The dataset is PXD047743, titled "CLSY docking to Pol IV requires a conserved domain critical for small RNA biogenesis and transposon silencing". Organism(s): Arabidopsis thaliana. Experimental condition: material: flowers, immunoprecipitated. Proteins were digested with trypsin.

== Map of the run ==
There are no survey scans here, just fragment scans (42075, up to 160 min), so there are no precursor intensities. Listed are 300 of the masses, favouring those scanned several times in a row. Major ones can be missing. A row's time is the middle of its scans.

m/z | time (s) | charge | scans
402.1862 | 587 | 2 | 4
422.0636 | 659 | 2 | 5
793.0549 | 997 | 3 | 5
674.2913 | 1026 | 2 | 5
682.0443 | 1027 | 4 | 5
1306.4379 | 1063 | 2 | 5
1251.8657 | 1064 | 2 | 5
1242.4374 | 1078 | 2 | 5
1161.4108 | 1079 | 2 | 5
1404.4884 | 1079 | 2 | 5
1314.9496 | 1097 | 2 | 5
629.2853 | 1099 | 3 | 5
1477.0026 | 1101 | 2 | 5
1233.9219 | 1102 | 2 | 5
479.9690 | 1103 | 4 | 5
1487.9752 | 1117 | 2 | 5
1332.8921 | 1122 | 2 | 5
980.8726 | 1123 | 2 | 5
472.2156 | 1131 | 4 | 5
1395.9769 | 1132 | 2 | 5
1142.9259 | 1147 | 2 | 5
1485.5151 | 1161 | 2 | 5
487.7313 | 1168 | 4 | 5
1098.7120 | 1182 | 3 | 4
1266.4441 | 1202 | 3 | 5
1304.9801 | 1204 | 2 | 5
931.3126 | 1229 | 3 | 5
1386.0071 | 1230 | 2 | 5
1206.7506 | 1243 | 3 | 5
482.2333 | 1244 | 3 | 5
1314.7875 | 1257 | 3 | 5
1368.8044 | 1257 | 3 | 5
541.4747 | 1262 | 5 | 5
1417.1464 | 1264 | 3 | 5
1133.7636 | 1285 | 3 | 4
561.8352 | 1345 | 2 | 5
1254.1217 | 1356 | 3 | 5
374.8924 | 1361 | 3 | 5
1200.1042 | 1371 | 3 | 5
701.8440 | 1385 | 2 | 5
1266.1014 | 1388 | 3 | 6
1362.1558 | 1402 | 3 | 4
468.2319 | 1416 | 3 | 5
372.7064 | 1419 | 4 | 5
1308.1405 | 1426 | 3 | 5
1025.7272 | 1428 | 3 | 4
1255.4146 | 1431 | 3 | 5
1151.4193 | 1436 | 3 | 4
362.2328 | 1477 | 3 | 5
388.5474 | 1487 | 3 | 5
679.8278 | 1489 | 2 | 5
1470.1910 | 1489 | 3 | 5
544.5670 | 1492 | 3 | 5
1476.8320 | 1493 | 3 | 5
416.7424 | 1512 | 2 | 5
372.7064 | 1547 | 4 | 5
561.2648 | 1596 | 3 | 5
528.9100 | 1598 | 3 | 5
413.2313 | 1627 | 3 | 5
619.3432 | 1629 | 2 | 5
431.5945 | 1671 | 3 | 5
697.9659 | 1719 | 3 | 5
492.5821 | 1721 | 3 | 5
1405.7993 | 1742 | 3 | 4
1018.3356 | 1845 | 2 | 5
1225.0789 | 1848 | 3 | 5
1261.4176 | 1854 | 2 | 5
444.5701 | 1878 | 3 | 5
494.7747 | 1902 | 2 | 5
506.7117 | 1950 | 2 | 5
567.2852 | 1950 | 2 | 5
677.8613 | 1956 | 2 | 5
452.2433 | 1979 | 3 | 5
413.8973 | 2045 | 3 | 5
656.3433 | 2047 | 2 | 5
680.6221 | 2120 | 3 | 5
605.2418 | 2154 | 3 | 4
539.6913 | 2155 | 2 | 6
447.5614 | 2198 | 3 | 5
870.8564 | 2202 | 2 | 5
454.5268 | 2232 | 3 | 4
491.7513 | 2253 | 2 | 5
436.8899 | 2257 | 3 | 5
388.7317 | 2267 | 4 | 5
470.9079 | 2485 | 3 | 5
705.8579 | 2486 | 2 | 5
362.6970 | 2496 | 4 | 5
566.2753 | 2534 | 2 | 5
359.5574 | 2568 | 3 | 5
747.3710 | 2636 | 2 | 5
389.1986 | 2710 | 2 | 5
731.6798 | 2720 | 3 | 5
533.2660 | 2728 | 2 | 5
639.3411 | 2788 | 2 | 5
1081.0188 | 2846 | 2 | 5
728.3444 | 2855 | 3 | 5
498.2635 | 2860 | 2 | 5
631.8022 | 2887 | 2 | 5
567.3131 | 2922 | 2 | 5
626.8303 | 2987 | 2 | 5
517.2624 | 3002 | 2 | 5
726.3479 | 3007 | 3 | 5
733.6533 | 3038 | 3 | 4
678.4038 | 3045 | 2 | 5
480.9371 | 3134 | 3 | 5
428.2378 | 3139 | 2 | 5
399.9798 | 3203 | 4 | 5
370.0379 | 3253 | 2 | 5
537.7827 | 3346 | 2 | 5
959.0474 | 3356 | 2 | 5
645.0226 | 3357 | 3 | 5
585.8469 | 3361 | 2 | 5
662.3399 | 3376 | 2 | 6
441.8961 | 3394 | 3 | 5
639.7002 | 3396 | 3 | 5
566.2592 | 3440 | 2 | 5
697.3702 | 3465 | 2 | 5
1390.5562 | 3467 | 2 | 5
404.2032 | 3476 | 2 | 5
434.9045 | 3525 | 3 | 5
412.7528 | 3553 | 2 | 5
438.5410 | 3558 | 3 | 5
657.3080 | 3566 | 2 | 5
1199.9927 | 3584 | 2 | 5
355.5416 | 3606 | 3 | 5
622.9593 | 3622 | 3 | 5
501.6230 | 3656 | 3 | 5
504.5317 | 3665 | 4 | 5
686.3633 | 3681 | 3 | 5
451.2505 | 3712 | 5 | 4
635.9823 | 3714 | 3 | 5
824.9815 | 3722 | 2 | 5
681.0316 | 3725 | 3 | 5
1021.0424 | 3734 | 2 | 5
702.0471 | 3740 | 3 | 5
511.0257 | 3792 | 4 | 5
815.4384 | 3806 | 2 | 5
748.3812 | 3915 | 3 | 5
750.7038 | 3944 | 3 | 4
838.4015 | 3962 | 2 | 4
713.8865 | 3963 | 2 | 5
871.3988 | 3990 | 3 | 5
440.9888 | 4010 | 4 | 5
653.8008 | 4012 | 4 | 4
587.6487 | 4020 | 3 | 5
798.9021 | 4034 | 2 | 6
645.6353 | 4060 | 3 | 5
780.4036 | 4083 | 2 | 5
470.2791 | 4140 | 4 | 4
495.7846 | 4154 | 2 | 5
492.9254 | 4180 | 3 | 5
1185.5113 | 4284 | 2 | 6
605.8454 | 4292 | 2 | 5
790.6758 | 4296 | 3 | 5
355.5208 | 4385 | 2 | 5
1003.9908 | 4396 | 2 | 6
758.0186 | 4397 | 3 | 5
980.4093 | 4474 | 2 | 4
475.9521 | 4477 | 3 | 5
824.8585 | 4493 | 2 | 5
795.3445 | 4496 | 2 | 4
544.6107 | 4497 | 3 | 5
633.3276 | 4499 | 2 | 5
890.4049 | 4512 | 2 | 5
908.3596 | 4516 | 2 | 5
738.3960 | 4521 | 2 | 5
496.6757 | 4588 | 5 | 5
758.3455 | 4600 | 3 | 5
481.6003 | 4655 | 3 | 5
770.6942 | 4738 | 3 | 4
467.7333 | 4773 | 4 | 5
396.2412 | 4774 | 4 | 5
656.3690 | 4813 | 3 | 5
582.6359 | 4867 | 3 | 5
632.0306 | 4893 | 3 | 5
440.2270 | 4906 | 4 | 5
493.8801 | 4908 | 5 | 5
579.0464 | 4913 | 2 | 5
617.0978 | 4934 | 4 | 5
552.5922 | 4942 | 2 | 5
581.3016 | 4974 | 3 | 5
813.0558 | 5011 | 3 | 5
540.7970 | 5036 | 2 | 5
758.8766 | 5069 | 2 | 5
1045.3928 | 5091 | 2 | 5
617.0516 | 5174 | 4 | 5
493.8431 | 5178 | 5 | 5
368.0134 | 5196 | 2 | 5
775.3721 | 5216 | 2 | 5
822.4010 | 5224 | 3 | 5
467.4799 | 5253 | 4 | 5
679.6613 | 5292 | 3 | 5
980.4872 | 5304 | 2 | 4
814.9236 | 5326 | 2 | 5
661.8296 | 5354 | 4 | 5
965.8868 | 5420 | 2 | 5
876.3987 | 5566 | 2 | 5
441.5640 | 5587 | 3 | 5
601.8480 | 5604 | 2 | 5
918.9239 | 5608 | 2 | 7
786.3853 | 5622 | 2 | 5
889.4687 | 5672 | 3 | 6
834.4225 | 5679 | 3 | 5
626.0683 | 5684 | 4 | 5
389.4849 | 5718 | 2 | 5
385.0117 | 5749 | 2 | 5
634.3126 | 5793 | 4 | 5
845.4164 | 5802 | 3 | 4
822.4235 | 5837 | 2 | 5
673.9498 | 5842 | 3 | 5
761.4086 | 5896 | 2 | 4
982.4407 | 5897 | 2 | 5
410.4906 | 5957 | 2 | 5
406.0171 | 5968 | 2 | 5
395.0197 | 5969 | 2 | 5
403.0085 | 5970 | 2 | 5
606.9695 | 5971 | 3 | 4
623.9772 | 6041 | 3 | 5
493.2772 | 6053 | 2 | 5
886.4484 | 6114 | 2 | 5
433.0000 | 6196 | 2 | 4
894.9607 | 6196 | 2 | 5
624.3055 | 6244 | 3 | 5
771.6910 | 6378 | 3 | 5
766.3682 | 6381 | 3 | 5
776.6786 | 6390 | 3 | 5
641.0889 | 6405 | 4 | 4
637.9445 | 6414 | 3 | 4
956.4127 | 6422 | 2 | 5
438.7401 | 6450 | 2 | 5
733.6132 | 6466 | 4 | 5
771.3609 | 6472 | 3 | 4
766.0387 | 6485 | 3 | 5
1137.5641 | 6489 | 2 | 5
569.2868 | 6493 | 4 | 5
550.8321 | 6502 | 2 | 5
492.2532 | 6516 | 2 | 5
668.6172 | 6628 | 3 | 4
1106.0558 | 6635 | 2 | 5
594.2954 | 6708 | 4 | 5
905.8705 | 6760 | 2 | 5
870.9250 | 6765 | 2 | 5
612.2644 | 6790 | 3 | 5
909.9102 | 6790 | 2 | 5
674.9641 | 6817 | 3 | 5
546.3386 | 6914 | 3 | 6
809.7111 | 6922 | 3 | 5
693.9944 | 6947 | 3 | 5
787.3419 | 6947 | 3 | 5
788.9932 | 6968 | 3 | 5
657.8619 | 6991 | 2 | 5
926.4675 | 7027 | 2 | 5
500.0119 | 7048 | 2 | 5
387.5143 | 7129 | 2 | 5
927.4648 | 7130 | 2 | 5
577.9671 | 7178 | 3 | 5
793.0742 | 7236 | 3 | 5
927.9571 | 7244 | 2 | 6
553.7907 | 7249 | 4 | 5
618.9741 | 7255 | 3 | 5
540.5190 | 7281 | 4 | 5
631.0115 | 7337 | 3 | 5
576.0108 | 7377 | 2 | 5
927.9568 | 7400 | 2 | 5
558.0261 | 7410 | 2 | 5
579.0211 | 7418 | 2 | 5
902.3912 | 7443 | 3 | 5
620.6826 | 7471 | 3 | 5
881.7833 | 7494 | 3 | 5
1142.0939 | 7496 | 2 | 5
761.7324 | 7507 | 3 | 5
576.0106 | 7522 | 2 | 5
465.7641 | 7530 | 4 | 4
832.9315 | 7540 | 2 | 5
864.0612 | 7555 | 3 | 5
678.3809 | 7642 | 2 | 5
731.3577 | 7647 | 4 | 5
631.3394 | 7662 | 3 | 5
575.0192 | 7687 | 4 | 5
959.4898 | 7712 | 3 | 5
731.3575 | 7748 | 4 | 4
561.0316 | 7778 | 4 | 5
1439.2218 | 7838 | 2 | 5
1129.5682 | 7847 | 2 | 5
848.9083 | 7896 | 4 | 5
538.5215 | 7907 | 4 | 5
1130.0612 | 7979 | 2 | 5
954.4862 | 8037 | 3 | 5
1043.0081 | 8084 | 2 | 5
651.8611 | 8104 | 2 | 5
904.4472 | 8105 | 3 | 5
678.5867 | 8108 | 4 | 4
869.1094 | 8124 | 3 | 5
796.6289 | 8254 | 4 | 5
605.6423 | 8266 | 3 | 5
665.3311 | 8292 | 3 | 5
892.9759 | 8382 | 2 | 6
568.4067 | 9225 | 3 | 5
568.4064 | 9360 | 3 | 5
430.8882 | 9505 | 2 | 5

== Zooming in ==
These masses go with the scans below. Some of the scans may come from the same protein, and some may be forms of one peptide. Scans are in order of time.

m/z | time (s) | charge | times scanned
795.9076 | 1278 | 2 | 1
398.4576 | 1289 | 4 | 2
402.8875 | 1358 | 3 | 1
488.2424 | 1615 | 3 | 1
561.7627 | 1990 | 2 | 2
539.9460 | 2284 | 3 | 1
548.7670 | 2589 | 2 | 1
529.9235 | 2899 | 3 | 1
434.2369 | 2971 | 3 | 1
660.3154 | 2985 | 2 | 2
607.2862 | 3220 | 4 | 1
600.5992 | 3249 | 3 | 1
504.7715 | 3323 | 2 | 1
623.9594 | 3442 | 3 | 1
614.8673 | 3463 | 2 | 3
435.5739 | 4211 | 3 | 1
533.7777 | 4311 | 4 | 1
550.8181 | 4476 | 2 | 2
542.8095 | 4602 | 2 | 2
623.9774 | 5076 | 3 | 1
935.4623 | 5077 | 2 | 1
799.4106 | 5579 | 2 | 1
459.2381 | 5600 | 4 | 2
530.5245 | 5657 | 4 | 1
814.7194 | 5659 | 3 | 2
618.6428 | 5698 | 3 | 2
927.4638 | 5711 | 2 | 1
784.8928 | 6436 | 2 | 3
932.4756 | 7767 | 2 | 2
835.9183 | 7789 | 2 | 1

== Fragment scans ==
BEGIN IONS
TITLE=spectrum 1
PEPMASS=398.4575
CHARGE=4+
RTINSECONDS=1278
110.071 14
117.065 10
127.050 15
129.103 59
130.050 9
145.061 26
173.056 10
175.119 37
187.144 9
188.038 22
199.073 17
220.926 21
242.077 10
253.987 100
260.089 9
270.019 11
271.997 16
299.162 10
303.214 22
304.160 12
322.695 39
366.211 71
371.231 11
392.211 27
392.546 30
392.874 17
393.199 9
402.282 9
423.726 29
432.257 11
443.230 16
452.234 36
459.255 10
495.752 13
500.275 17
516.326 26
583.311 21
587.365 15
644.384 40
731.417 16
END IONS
First choice: KLEETSGDSGANVKR
Confidence: secure, 99%
Annotation:
  117.065 SG-CO internal
  127.050 SG-H2O internal
  145.061 SG internal
  173.056 GD internal
  175.119 y1
  242.077 SGD-H2O internal
  260.089 SGD internal
  303.214 y2
  322.695 y6²⁺
  366.211 y7²⁺
  371.231 b3
  402.282 y3
  423.726 y8²⁺
  443.230 y9-H2O²⁺
  452.234 y9²⁺
  495.752 y10²⁺
  500.275 b4
  516.326 y4
  583.311 b5-H2O
  587.365 y5
  644.384 y6
  731.417 y7

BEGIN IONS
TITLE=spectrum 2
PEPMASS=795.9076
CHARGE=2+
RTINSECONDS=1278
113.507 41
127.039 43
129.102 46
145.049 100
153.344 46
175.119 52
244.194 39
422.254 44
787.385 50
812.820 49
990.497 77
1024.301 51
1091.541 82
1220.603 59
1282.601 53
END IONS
First choice: KLEETSGDSGANVKR
Confidence: probable, 90%
Annotation:
  175.119 y1
  787.385 precursor-NH3²⁺
  990.497 y10
  1091.541 y11
  1220.603 y12

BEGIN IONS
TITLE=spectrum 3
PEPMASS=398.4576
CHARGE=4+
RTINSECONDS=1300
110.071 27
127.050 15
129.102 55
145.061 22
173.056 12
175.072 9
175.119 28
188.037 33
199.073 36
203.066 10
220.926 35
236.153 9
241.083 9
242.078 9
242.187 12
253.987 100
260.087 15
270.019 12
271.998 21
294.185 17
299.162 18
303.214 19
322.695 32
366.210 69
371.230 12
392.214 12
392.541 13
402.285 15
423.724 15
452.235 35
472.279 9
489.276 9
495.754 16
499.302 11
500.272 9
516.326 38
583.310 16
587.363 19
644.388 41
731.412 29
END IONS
The same precursor as scan 1 and at about the same time. Shared peaks include that scan's y5, y6, y6²⁺, y7, y7²⁺, y8²⁺, y9²⁺ and y10²⁺.
First choice: KLEETSGDSGANVKR
Confidence: secure, 99%
Annotation:
  127.050 SG-H2O internal
  145.061 SG internal
  173.056 GD internal
  175.072 DS-CO internal
  175.119 y1
  203.066 DS internal
  242.078 SGD-H2O internal
  242.187 b2
  260.087 SGD internal
  294.185 y5²⁺
  303.214 y2
  322.695 y6²⁺
  366.210 y7²⁺
  371.230 b3
  402.285 y3
  423.724 y8²⁺
  452.235 y9²⁺
  472.279 a4
  495.754 y10²⁺
  499.302 y4-NH3
  500.272 b4
  516.326 y4
  583.310 b5-H2O
  587.363 y5
  644.388 y6
  731.412 y7

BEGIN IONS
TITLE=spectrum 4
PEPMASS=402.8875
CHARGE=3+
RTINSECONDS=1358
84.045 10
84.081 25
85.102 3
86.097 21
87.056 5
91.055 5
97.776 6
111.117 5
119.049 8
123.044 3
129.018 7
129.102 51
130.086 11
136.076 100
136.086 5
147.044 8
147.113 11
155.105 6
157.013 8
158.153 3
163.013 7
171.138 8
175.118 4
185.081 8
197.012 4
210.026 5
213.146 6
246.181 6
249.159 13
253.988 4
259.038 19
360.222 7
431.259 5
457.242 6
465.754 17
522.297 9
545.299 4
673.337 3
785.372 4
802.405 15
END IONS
First choice: YLKEQNANVK
Confidence: secure, 99%
Annotation:
  84.045 imm E-H2O
  84.081 imm K-NH3
  86.097 imm L/I
  87.056 imm N
  129.102 y1-H2O
  130.086 y1-NH3
  136.076 imm Y
  147.113 y1
  246.181 y2
  249.159 a2
  360.222 y3
  431.259 y4
  457.242 y8-NH3²⁺
  465.754 y8²⁺
  522.297 y9²⁺
  545.299 y5
  785.372 y7-NH3
  802.405 y7

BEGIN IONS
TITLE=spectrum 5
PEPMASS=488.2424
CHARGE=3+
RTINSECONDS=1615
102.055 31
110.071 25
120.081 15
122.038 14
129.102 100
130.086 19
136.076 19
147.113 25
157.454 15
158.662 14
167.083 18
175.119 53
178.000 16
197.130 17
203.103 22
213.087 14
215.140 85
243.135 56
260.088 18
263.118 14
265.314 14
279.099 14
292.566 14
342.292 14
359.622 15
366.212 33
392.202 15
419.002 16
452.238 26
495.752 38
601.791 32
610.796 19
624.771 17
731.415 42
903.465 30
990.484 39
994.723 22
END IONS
Relative to scan 1, the neutral mass is about 128.10 Da lighter. Shared peaks include scan 1's y1, y7, y7²⁺, y9²⁺ and y10²⁺. Moved by the same mass: scan 1's b3 to 243.135 (b2 here).
First choice: LEETSGDSGANVKR
Confidence: probable, 90%
Annotation:
  102.055 imm E
  175.119 y1
  215.140 a2
  243.135 b2
  260.088 SGD internal
  366.212 y7²⁺
  452.238 y9²⁺
  495.752 y10²⁺
  601.791 y12-H2O²⁺
  610.796 y12²⁺
  731.415 y7
  903.465 y9
  990.484 y10

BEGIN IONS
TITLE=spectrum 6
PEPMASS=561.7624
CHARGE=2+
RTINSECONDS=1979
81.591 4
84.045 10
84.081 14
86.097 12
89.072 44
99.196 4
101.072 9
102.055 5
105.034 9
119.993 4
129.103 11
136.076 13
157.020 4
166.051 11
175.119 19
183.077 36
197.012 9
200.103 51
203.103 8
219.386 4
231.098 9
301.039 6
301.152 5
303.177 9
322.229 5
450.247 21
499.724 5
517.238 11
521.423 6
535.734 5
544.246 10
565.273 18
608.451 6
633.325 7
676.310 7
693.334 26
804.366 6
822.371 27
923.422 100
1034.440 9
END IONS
First choice: AQTEQDFQR
Confidence: secure, 99%
Annotation:
  84.045 imm E-H2O
  101.072 imm Q
  102.055 imm E
  175.119 y1
  183.077 b2-NH3
  200.103 b2
  203.103 TE-CO internal
  231.098 TE internal
  301.152 b3
  303.177 y2
  450.247 y3
  517.238 y8-H2O²⁺
  565.273 y4
  676.310 y5-NH3
  693.334 y5
  804.366 y6-H2O
  822.371 y6
  923.422 y7

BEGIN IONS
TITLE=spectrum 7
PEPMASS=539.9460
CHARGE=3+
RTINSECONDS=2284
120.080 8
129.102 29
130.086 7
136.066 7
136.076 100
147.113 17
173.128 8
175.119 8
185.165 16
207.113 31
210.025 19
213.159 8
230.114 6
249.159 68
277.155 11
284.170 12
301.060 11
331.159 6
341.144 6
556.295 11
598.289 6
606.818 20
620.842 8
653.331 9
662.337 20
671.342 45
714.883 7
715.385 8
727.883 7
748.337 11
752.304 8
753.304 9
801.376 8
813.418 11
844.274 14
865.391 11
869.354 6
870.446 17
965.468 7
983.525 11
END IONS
First choice: YIETGALGGKGSEAHK
Confidence: secure, 99%
Annotation:
  129.102 y1-H2O
  130.086 y1-NH3
  136.076 imm Y
  147.113 y1
  230.114 TGA internal
  249.159 a2
  277.155 b2
  284.170 y2
  556.295 y12²⁺
  606.818 y13²⁺
  662.337 y14-H2O²⁺
  671.342 y14²⁺
  727.883 y15²⁺
  813.418 y8
  870.446 y9
  983.525 y10

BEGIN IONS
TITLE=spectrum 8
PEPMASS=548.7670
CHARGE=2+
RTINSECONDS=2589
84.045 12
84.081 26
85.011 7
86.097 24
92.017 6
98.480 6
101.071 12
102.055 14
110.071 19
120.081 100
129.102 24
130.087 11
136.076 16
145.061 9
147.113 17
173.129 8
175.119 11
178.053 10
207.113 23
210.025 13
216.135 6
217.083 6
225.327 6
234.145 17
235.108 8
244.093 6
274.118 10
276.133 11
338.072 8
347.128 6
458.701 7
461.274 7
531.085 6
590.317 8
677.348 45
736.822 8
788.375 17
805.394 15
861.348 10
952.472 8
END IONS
First choice: GSFQSENLSK
Confidence: secure, 99%
Annotation:
  84.045 imm E-H2O
  84.081 imm K-NH3
  86.097 imm L/I
  101.071 imm Q
  102.055 imm E
  120.081 imm F
  129.102 y1-H2O
  130.087 y1-NH3
  145.061 b2
  147.113 y1
  207.113 SF-CO internal
  216.135 y2-H2O
  217.083 SE internal
  234.145 y2
  235.108 SF internal
  244.093 EN internal
  274.118 b3-H2O
  276.133 FQ internal
  461.274 y4
  590.317 y5
  677.348 y6
  788.375 y7-NH3
  952.472 y8

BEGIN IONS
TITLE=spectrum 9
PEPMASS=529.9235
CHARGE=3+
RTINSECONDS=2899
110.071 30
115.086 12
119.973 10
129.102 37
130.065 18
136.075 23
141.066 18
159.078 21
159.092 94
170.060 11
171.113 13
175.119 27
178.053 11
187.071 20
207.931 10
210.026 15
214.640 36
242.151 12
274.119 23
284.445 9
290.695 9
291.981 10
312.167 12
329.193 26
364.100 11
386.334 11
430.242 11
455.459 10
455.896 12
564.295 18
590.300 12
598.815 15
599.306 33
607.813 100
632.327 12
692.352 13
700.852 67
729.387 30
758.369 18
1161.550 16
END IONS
First choice: ADWSNRQPTTTPGR via the M+1 peak
Confidence: probable, 90%
Annotation:
  159.078 a2
  159.092 imm W
  175.119 y1
  187.071 b2
  274.119 WS internal
  312.167 y3-NH3
  329.193 y3
  430.242 y4
  564.295 y10²⁺
  598.815 y11-H2O²⁺
  599.306 y11-NH3²⁺
  607.813 y11²⁺
  632.327 y6
  700.852 y12²⁺
  729.387 y7
  758.369 y13²⁺

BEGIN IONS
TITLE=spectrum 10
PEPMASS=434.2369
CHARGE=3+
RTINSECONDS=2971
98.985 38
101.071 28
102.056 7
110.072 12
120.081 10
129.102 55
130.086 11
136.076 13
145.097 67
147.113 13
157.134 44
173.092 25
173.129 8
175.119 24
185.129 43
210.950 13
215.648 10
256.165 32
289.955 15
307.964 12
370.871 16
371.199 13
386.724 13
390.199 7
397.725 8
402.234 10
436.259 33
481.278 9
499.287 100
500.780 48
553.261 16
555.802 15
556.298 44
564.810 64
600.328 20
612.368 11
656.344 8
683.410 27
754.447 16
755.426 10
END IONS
First choice: TAQEVVNEVRR
Confidence: secure, 99%
Annotation:
  101.071 imm Q
  102.056 imm E
  145.097 a2
  173.092 b2
  175.119 y1
  215.648 y3²⁺
  386.724 y6²⁺
  436.259 y7²⁺
  500.780 y8²⁺
  555.802 y9-H2O²⁺
  556.298 y9-NH3²⁺
  564.810 y9²⁺
  600.328 y10²⁺
  656.344 y5-NH3
Further peaks fit a co-eluting peptide: LAALPPSAK [z=2] - y1 147.113, b2 185.129, b3 256.165, y4 402.234, y5 499.287, y6 612.368, y7 683.410, y8 754.447

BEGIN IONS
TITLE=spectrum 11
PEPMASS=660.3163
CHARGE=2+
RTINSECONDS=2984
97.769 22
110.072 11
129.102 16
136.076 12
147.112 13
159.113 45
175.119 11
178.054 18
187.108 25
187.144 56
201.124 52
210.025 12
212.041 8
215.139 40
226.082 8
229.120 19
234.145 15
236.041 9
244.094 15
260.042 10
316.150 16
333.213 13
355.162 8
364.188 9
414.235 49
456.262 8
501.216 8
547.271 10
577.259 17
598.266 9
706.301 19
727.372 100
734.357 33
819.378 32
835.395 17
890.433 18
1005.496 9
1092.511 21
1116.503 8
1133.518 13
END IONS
First choice: SVENYPSSPSPR
Confidence: secure, 99%
Annotation:
  136.076 imm Y
  159.113 a2
  175.119 y1
  187.108 b2
  316.150 b3
  364.188 y7²⁺
  456.262 y4
  727.372 y7
  890.433 y8
  1116.503 y10-NH3
  1133.518 y10

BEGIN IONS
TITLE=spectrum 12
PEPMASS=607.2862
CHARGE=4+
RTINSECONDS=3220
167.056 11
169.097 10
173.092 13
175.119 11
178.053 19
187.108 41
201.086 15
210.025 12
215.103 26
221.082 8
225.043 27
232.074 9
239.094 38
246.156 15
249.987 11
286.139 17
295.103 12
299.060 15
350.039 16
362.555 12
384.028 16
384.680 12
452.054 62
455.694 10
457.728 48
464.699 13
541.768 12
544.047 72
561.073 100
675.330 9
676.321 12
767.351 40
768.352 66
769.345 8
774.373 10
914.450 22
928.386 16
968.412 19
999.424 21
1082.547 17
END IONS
First choice: AEAERNSQQQMAPAPAAHEFSR
Confidence: uncertain, 60%
Annotation:
  173.092 a2
  175.119 y1
  201.086 b2
  457.728 y8²⁺
  541.768 y10²⁺
  675.330 y5
  914.450 y8
  1082.547 y10

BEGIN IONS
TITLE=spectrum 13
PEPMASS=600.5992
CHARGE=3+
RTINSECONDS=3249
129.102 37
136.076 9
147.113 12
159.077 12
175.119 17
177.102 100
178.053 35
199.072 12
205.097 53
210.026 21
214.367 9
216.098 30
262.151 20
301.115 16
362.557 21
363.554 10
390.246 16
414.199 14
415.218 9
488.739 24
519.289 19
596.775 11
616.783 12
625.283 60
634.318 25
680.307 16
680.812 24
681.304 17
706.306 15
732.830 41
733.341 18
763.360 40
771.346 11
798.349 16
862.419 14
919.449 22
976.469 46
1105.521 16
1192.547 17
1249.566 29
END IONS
First choice: GFMSQGSEGGVEDEKSR
Confidence: secure, 99%
Annotation:
  175.119 y1
  177.102 a2
  205.097 b2
  216.098 SQ internal
  262.151 y2
  390.246 y3
  488.739 y9²⁺
  519.289 y4
  596.775 y11²⁺
  616.783 y12-NH3²⁺
  625.283 y12²⁺
  634.318 y5
  680.307 y13-H2O²⁺
  680.812 y13-NH3²⁺
  732.830 y14²⁺
  763.360 y6
  798.349 y15²⁺
  862.419 y7
  919.449 y8
  976.469 y9
  1105.521 y10
  1192.547 y11
  1249.566 y12

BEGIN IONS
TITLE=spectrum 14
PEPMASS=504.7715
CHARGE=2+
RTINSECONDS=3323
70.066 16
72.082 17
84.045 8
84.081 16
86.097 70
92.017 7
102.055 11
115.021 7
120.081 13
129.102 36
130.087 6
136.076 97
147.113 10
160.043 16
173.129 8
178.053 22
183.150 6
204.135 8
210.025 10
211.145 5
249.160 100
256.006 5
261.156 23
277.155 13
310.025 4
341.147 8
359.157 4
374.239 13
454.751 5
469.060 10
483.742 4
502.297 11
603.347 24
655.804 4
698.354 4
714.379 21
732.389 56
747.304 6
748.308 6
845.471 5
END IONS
Compared with scan 7, the neutral mass is about 609.29 Da lighter. Shared peaks include scan 7's b2 and y1. Moved by the same mass: that scan's y8 to 204.135 (y2 here), y9 to 261.156 (y3 here), y10 to 374.239 (y4 here).
First choice: YIETGALGGK
Confidence: secure, 99%
Annotation:
  84.045 imm E-H2O
  84.081 imm K-NH3
  86.097 imm L/I
  102.055 imm E
  129.102 y1-H2O
  130.087 y1-NH3
  136.076 imm Y
  147.113 y1
  204.135 y2
  249.160 a2
  261.156 y3
  277.155 b2
  359.157 ETGA internal
  374.239 y4
  502.297 y6
  603.347 y7
  714.379 y8-H2O
  732.389 y8
  845.471 y9

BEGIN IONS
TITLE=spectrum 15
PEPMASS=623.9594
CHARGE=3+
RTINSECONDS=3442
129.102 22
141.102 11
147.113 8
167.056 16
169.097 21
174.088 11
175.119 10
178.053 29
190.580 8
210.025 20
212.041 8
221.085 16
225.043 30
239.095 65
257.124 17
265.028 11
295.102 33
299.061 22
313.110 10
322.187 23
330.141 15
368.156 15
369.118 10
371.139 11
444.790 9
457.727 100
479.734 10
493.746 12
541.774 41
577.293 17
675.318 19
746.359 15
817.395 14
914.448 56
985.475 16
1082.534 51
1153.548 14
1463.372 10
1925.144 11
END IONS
First choice: NSQQQMAPAPAAHEFSR
Confidence: secure, 99%
Annotation:
  141.102 AP-CO internal
  169.097 AP internal
  174.088 a2
  175.119 y1
  257.124 QQ internal
  313.110 b3-NH3
  330.141 b3
  457.727 y8²⁺
  541.774 y10²⁺
  577.293 y11²⁺
  675.318 y5
  746.359 y6
  817.395 y7
  914.448 y8
  985.475 y9
  1082.534 y10

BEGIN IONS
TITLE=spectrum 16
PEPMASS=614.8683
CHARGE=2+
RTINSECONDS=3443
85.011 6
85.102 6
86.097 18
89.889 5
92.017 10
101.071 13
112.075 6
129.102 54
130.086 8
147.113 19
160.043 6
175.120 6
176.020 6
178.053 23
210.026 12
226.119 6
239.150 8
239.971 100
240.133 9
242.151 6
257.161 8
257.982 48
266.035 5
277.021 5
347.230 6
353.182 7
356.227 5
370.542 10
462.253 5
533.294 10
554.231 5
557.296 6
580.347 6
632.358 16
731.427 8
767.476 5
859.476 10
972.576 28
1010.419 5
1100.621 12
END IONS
First choice: KQLQVVADSLK
Confidence: secure, 99%
Annotation:
  86.097 imm L/I
  101.071 imm Q
  129.102 y1-H2O
  130.086 y1-NH3
  147.113 y1
  239.150 b2-H2O
  240.133 b2-NH3
  257.161 b2
  347.230 y3
  462.253 y4
  533.294 y5
  580.347 b5-NH3
  632.358 y6
  731.427 y7
  767.476 b7
  859.476 y8
  972.576 y9
  1100.621 y10

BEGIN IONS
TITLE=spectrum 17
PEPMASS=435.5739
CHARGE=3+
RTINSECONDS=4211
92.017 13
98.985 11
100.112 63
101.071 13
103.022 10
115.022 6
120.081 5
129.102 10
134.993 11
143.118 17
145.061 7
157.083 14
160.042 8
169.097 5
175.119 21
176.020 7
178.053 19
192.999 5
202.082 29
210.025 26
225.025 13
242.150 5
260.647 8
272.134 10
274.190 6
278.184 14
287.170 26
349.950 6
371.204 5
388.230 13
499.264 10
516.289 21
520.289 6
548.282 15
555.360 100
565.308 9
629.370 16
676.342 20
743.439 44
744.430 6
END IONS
First choice: DRYLQLQNVR
Confidence: secure, 99%
Annotation:
  101.071 imm Q
  175.119 y1
  272.134 b2
  274.190 y2
  371.204 y3-NH3
  388.230 y3
  499.264 y4-NH3
  516.289 y4
  520.289 a4
  548.282 b4
  629.370 y5
  676.342 b5

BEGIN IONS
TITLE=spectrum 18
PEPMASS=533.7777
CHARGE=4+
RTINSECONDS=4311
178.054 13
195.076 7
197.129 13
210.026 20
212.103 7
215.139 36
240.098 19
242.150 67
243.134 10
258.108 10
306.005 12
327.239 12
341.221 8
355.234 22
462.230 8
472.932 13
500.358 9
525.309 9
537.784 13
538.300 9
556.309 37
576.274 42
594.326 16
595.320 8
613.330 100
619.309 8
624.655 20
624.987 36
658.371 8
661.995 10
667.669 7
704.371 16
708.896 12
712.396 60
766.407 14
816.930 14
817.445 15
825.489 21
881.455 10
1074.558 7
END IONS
First choice: LEQETDTKIEQLKNEASR
Confidence: secure, 99%
Annotation:
  215.139 a2
  243.134 b2
  462.230 y4
  472.932 y12³⁺
  537.784 y9²⁺
  576.274 y5
  594.326 y10²⁺
  658.371 y11²⁺
  704.371 y6
  708.896 y12²⁺
  766.407 y13²⁺
  816.930 y14²⁺
  817.445 y7
  881.455 y15²⁺
  1074.558 y9
Further peaks fit a co-eluting peptide: GALLVGPPGTGK [z=2] - b3 242.150, b4 355.234, y6 556.309, y7 613.330, y8 712.396, y9 825.489

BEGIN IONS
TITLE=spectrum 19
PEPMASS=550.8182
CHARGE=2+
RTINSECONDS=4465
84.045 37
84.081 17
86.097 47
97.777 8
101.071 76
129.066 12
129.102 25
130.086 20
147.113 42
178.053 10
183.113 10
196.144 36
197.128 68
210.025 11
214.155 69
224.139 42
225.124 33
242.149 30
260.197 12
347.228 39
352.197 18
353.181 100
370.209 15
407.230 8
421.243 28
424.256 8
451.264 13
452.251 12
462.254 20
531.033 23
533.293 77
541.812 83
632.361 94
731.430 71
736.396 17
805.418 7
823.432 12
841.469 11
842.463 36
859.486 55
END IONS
Compared with scan 16, the neutral mass is about 128.10 Da lighter. The peaks in common include that scan's y1, y3, y4, y5, y6, y7 and y8.
First choice: QLQVVADSLK
Confidence: secure, 99%
Annotation:
  84.045 imm Q-NH3
  84.081 imm K-NH3
  86.097 imm L/I
  101.071 a1
  129.102 y1-H2O
  130.086 y1-NH3
  147.113 y1
  214.155 a2
  224.139 b2-H2O
  225.124 b2-NH3
  242.149 b2
  260.197 y2
  347.228 y3
  352.197 b3-H2O
  353.181 b3-NH3
  370.209 b3
  421.243 y8-H2O²⁺
  451.264 b4-H2O
  452.251 b4-NH3
  462.254 y4
  533.293 y5
  541.812 precursor-H2O²⁺
  632.361 y6
  731.430 y7
  736.396 b7-H2O
  823.432 b8-H2O
  841.469 y8-H2O
  842.463 y8-NH3
  859.486 y8

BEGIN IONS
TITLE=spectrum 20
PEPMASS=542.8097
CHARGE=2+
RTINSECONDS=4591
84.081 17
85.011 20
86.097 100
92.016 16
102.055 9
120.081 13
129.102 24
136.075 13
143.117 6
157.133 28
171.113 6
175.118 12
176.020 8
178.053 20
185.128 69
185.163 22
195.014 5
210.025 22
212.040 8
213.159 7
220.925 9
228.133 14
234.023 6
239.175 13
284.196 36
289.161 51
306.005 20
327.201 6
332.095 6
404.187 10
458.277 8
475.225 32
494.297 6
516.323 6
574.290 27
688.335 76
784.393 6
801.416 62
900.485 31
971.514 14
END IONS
First choice: LAVLNVADNR
Confidence: secure, 99%
Annotation:
  86.097 imm L/I
  143.117 AV-CO internal
  157.133 a2
  171.113 AV internal
  175.118 y1
  185.128 b2
  185.163 VL-CO internal
  213.159 VL internal
  228.133 LN internal
  284.196 b3
  289.161 y2
  327.201 VLN internal
  404.187 y3
  475.225 y4
  494.297 b5-NH3
  574.290 y5
  688.335 y6
  784.393 y7-NH3
  801.416 y7
  900.485 y8
  971.514 y9

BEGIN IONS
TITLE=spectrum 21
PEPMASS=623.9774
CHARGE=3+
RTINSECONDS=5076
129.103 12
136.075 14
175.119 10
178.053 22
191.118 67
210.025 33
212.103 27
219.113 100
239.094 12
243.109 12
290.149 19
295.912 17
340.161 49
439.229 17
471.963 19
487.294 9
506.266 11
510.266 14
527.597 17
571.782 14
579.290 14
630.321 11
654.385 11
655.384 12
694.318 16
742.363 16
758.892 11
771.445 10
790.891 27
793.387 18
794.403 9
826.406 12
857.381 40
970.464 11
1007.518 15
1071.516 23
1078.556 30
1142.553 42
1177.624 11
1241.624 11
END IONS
First choice: FAAPNQVATIYDM(ox)KER
Confidence: secure, 99%
Annotation:
  136.075 imm Y
  175.119 y1
  191.118 a2
  212.103 PN internal
  219.113 b2
  243.109 NQ internal
  290.149 b3
  340.161 PNQ internal
  439.229 PNQV internal
  510.266 PNQVA internal
  527.597 y13³⁺
  571.782 y9²⁺
  579.290 y4
  630.321 y5-CH4SO
  694.318 y5
  742.363 y12²⁺
  758.892 y13-CH4SO²⁺
  790.891 y13²⁺
  793.387 y6-CH4SO
  826.406 y14²⁺
  857.381 y6
  970.464 y7
  1007.518 y8-CH4SO
  1071.516 y8
  1078.556 y9-CH4SO
  1142.553 y9
  1177.624 y10-CH4SO
  1241.624 y10

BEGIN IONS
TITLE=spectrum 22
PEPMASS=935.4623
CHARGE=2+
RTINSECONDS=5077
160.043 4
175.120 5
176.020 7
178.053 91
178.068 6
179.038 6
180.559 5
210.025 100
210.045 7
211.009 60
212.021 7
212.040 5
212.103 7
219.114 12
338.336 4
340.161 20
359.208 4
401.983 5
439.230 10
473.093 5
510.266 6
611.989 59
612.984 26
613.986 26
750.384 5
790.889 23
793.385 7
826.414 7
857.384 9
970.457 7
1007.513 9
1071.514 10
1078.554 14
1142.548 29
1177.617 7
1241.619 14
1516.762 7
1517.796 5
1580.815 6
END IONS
The same neutral mass as scan 21, in a different charge state and at about the same time. Recurring here: scan 21's y1, y6, y7, y8, y9, y10, y13²⁺ and y14²⁺.
First choice: FAAPNQVATIYDM(ox)KER
Confidence: secure, 99%
Annotation:
  175.120 y1
  219.114 b2
  790.889 y13²⁺
  793.385 y6-CH4SO
  826.414 y14²⁺
  857.384 y6
  970.457 y7
  1007.513 y8-CH4SO
  1071.514 y8
  1078.554 y9-CH4SO
  1142.548 y9
  1177.617 y10-CH4SO
  1241.619 y10

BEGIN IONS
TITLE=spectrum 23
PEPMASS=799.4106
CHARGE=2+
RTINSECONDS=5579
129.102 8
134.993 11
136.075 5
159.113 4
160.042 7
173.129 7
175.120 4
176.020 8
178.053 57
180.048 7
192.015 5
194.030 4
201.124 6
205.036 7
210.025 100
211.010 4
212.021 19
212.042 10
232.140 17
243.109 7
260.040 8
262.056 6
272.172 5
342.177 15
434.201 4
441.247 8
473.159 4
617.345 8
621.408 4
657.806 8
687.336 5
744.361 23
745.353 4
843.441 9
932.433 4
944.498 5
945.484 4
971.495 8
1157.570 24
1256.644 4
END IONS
First choice: VNQVWQVGPGVSN(deam)GR
Confidence: secure, 98%
Annotation:
  175.120 y1
  232.140 y2
  342.177 b3
  434.201 y4
  441.247 b4
  687.336 y7
  744.361 y8
  843.441 y9
  971.495 y10
  1157.570 y11
  1256.644 y12

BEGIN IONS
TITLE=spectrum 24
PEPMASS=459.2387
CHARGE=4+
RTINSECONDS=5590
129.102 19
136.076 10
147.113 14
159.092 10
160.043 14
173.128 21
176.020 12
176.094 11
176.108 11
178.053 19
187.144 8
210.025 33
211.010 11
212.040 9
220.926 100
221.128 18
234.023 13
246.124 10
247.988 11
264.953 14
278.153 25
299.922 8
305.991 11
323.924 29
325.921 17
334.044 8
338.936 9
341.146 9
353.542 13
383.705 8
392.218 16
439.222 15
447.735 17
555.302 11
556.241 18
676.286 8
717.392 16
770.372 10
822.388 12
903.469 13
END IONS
First choice: HKFAAPNQVATIYDMK
Confidence: probable, 90%
Annotation:
  129.102 y1-H2O
  136.076 imm Y
  147.113 y1
  278.153 y2
  383.705 b7²⁺
  439.222 b8-NH3²⁺
  447.735 b8²⁺
  555.302 b5
  556.241 y4
  770.372 y6

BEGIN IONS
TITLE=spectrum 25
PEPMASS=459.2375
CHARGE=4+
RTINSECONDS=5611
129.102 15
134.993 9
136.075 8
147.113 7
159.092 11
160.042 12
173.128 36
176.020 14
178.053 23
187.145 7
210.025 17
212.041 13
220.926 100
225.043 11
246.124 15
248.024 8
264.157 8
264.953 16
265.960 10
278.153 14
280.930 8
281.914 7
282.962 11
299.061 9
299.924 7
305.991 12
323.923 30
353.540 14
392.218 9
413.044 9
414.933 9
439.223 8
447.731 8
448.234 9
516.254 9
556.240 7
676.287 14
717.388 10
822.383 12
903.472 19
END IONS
Same precursor as scan 24 and at about the same time. Recurring here: scan 24's b8²⁺, y1, y2 and y4.
First choice: HKFAAPNQVATIYDMK
Confidence: probable, 90%
Annotation:
  129.102 y1-H2O
  136.075 imm Y
  147.113 y1
  278.153 y2
  439.223 b8-NH3²⁺
  447.731 b8²⁺
  448.234 b8²⁺+i
  556.240 y4

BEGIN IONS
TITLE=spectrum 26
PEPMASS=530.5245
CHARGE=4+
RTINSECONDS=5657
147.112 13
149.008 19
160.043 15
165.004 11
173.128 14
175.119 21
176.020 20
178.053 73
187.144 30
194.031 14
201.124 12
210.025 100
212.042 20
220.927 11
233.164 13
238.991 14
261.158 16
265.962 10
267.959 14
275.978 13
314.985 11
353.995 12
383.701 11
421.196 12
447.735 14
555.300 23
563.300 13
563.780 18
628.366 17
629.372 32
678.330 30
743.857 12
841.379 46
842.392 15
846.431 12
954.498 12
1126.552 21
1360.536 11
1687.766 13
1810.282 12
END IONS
Compared with scan 24, this peptide measures about 285.14 Da heavier. Recurring here: scan 24's b5, b7²⁺ and b8²⁺. Shifted by that mass: that scan's y2 to 563.300 (y4 here), y4 to 841.379 (y6 here).
First choice: HKFAAPNQVATIYDMKER
Confidence: probable, 90%
Annotation:
  175.119 y1
  383.701 b7²⁺
  421.196 y6²⁺
  447.735 b8²⁺
  555.300 b5
  563.300 y4
  563.780 y9²⁺
  678.330 y5
  841.379 y6
  1126.552 y9

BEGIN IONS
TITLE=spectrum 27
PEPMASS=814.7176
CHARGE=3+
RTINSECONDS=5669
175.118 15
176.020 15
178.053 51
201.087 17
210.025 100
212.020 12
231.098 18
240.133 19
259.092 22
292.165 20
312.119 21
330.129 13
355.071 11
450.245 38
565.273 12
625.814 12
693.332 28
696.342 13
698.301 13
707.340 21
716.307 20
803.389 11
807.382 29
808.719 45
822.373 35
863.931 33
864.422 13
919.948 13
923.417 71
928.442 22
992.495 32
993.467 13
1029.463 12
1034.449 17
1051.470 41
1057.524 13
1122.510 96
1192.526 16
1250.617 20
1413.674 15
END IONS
Compared with scan 6, this peptide measures about 1319.62 Da heavier. Shared peaks include scan 6's y1, y3, y4, y5, y6 and y7.
First choice: EEAEKEIAEYKAQTEQDFQR
Confidence: secure, 99%
Annotation:
  175.118 y1
  201.087 EA internal
  231.098 a2
  259.092 b2
  292.165 YK internal
  312.119 b3-H2O
  330.129 b3
  450.245 y3
  565.273 y4
  625.814 y10²⁺
  693.332 y5
  696.342 b12²⁺
  698.301 b6-H2O
  707.340 y11²⁺
  716.307 b6
  807.382 y13²⁺
  808.719 precursor-H2O³⁺
  822.373 y6
  863.931 y14²⁺
  923.417 y7
  928.442 y15²⁺
  992.495 y16²⁺
  1029.463 b9
  1034.449 y8-NH3
  1051.470 y8
  1122.510 y9
  1192.526 b10
  1250.617 y10
  1413.674 y11

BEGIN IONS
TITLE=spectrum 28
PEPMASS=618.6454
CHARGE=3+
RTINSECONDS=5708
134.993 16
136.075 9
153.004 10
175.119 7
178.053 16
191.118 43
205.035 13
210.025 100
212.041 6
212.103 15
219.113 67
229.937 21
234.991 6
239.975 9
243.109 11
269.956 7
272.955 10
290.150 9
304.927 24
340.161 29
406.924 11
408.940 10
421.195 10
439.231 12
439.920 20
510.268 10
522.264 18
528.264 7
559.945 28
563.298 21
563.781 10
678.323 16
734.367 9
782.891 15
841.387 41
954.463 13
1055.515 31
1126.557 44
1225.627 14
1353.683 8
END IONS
Against scan 22, this peptide measures about 16.00 Da lighter. The peaks in common include that scan's b2 and y1. Moved by the same mass: that scan's y6 to 841.387, y7 to 954.463, y8 to 1055.515, y9 to 1126.557, y10 to 1225.627.
First choice: FAAPNQVATIYDMKER
Confidence: secure, 99%
Annotation:
  136.075 imm Y
  175.119 y1
  191.118 a2
  212.103 PN internal
  219.113 b2
  243.109 NQ internal
  290.150 b3
  340.161 PNQ internal
  421.195 y6²⁺
  439.231 PNQV internal
  510.268 PNQVA internal
  522.264 y13³⁺
  528.264 y8²⁺
  563.298 y4
  563.781 y9²⁺
  678.323 y5
  734.367 y12²⁺
  782.891 y13²⁺
  841.387 y6
  954.463 y7
  1055.515 y8
  1126.557 y9
  1225.627 y10
  1353.683 y11

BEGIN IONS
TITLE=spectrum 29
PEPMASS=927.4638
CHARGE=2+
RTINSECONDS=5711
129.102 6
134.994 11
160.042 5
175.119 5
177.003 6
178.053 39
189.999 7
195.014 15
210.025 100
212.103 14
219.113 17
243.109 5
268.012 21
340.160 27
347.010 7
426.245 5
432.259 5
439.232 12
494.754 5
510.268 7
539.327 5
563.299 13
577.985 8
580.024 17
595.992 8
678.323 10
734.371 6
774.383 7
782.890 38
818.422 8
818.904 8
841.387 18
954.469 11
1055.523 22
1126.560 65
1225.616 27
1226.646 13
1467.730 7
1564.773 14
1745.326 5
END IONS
The same neutral mass as scan 28, in a different charge state and at about the same time. The peaks in common include scan 28's y5, y6, y7, y8, y9, y10, y12²⁺ and y13²⁺.
First choice: FAAPNQVATIYDMKER
Confidence: secure, 99%
Annotation:
  175.119 y1
  212.103 PN internal
  219.113 b2
  243.109 NQ internal
  340.160 PNQ internal
  432.259 y3
  439.232 PNQV internal
  510.268 PNQVA internal
  563.299 y4
  678.323 y5
  734.371 y12²⁺
  774.383 y13-NH3²⁺
  782.890 y13²⁺
  818.422 y14²⁺
  841.387 y6
  954.469 y7
  1055.523 y8
  1126.560 y9
  1225.616 y10
  1467.730 y12
  1564.773 y13

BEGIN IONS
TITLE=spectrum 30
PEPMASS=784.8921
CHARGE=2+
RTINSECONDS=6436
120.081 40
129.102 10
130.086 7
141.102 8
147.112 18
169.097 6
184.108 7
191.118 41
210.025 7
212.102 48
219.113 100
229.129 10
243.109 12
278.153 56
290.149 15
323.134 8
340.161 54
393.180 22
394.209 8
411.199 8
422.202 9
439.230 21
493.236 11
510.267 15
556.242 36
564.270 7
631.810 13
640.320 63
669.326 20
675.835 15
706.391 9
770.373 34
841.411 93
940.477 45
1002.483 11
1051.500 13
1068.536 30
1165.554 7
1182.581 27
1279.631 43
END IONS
Against scan 25, this peptide measures about 265.15 Da lighter. Recurring here: scan 25's y1, y2 and y4.
First choice: FAAPNQVATIYDMK
Confidence: secure, 99%
Annotation:
  120.081 imm F
  129.102 y1-H2O
  130.086 y1-NH3
  141.102 AP-CO internal
  147.112 y1
  169.097 AP internal
  184.108 PN-CO internal
  191.118 a2
  212.102 PN internal
  219.113 b2
  243.109 NQ internal
  278.153 y2
  290.149 b3
  340.161 PNQ internal
  393.180 y3
  411.199 APNQ internal
  439.230 PNQV internal
  510.267 PNQVA internal
  556.242 y4
  631.810 y11-NH3²⁺
  640.320 y11²⁺
  669.326 y5
  675.835 y12²⁺
  770.373 y6
  841.411 y7
  940.477 y8
  1068.536 y9
  1165.554 y10-NH3
  1182.581 y10
  1279.631 y11

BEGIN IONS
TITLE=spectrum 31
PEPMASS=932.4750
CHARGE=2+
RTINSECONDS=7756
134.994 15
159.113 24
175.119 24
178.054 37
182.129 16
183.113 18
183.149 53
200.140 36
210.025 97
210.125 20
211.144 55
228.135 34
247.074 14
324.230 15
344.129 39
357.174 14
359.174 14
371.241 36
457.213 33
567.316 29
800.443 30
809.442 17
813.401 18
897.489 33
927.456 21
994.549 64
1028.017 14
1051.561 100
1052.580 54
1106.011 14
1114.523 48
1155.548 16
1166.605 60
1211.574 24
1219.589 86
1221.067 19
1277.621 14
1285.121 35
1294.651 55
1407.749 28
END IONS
First choice: DMPLLQDGPPPGGFAPVR
Confidence: secure, 99%
Annotation:
  175.119 y1
  247.074 b2
  324.230 PLL internal
  344.129 b3
  357.174 LQD internal
  359.174 PGGF internal
  371.241 y3
  457.213 b4
  567.316 PLLQD internal
  800.443 y8
  809.442 y16²⁺
  897.489 y9
  994.549 y10
  1051.561 y11
  1166.605 y12
  1277.621 y13-NH3
  1294.651 y13
  1407.749 y14

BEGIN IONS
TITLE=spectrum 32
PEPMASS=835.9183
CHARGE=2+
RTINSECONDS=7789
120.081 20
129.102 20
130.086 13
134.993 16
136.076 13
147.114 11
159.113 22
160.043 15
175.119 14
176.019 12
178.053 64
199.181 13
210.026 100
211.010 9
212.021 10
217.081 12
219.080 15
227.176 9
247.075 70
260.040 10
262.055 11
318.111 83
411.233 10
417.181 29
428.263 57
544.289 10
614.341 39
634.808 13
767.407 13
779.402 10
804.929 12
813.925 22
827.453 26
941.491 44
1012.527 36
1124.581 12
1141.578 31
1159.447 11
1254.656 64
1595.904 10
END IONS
First choice: DMAVLEANGGVWPGVR
Confidence: secure, 99%
Annotation:
  175.119 y1
  219.080 a2
  247.075 b2
  318.111 b3
  411.233 y4-NH3
  417.181 b4
  428.263 y4
  614.341 y5
  827.453 y8
  941.491 y9
  1012.527 y10
  1141.578 y11
  1254.656 y12

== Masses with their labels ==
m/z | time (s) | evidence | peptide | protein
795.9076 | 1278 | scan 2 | KLEETSGDSGANVKR | VHA-G1
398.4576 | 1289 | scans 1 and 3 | KLEETSGDSGANVKR | VHA-G1
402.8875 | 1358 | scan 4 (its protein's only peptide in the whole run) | YLKEQNANVK | OASA1 (rests on one peptide)
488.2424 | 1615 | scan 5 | LEETSGDSGANVKR | VHA-G1
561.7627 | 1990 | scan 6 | AQTEQDFQR | VHA-G1
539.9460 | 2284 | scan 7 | YIETGALGGKGSEAHK | AVPL1
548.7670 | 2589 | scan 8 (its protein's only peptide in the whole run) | GSFQSENLSK | DCL4 (rests on one peptide)
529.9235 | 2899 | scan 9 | ADWSNRQPTTTPGR via the M+1 peak | GTE4
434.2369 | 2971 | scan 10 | TAQEVVNEVRR | AVPL1 (or a close relative)
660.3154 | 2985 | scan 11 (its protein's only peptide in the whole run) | SVENYPSSPSPR | MLO2 (rests on one peptide)
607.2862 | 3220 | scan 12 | AEAERNSQQQMAPAPAAHEFSR (uncertain) | GTE4, if the peptide is right
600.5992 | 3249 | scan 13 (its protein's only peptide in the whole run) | GFMSQGSEGGVEDEKSR | Transmembrane protein (A0A5S9X0K8) (rests on one peptide)
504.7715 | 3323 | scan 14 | YIETGALGGK | AVPL1 (or a close relative)
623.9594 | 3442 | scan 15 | NSQQQMAPAPAAHEFSR | GTE4
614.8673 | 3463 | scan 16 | KQLQVVADSLK | PNSL1
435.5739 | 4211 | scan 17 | DRYLQLQNVR | PNSL1
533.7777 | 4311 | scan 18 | LEQETDTKIEQLKNEASR | VHA-G1
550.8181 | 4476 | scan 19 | QLQVVADSLK | PNSL1
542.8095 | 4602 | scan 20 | LAVLNVADNR | Leucine-rich repeat-containing N-terminal plant-type domain-containing protein (A0A654F948)
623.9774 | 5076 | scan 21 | FAAPNQVATIYDM(ox)KER | PNSL1
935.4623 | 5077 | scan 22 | FAAPNQVATIYDM(ox)KER | PNSL1
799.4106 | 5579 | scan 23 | VNQVWQVGPGVSN(deam)GR | At4g12980
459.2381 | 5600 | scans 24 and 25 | HKFAAPNQVATIYDMK | PNSL1
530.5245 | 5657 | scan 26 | HKFAAPNQVATIYDMKER | PNSL1
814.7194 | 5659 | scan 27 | EEAEKEIAEYKAQTEQDFQR | VHA-G1
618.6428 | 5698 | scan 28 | FAAPNQVATIYDMKER | PNSL1
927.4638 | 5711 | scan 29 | FAAPNQVATIYDMKER | PNSL1
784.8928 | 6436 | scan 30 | FAAPNQVATIYDMK | PNSL1
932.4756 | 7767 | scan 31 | DMPLLQDGPPPGGFAPVR | MEE4 (or a close relative)
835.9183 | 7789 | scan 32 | DMAVLEANGGVWPGVR | TIC56

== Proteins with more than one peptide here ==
- Scans 1, 2, 3, 5, 6, 18 and 27: 5 peptides of V-type proton ATPase subunit G1 (VHA-G1, O82628). These scans cover residues 40-92 of its 110 residues.
- Scans 7, 10 and 14: 3 peptides of Pyrophosphate-energized membrane proton pump 2 (AVPL1, Q56ZN6). These scans cover residues 640-650 and 748-763 of its 802 residues. 2 of the peptides could also come from a close relative.
- Scans 9 and 15: 2 peptides of Transcription factor GTE4 (GTE4, Q9LNC4). These scans cover residues 567-580 and 694-710 of its 766 residues. Scan 12 may belong here too.
- Scans 16, 17, 19, 21, 22, 24, 25, 26, 28, 29 and 30: 7 peptides of Photosynthetic NDH subunit of lumenal location 1, chloroplastic (PNSL1, O80634). These scans cover residues 120-129, 156-173 and 224-234 of its 238 residues.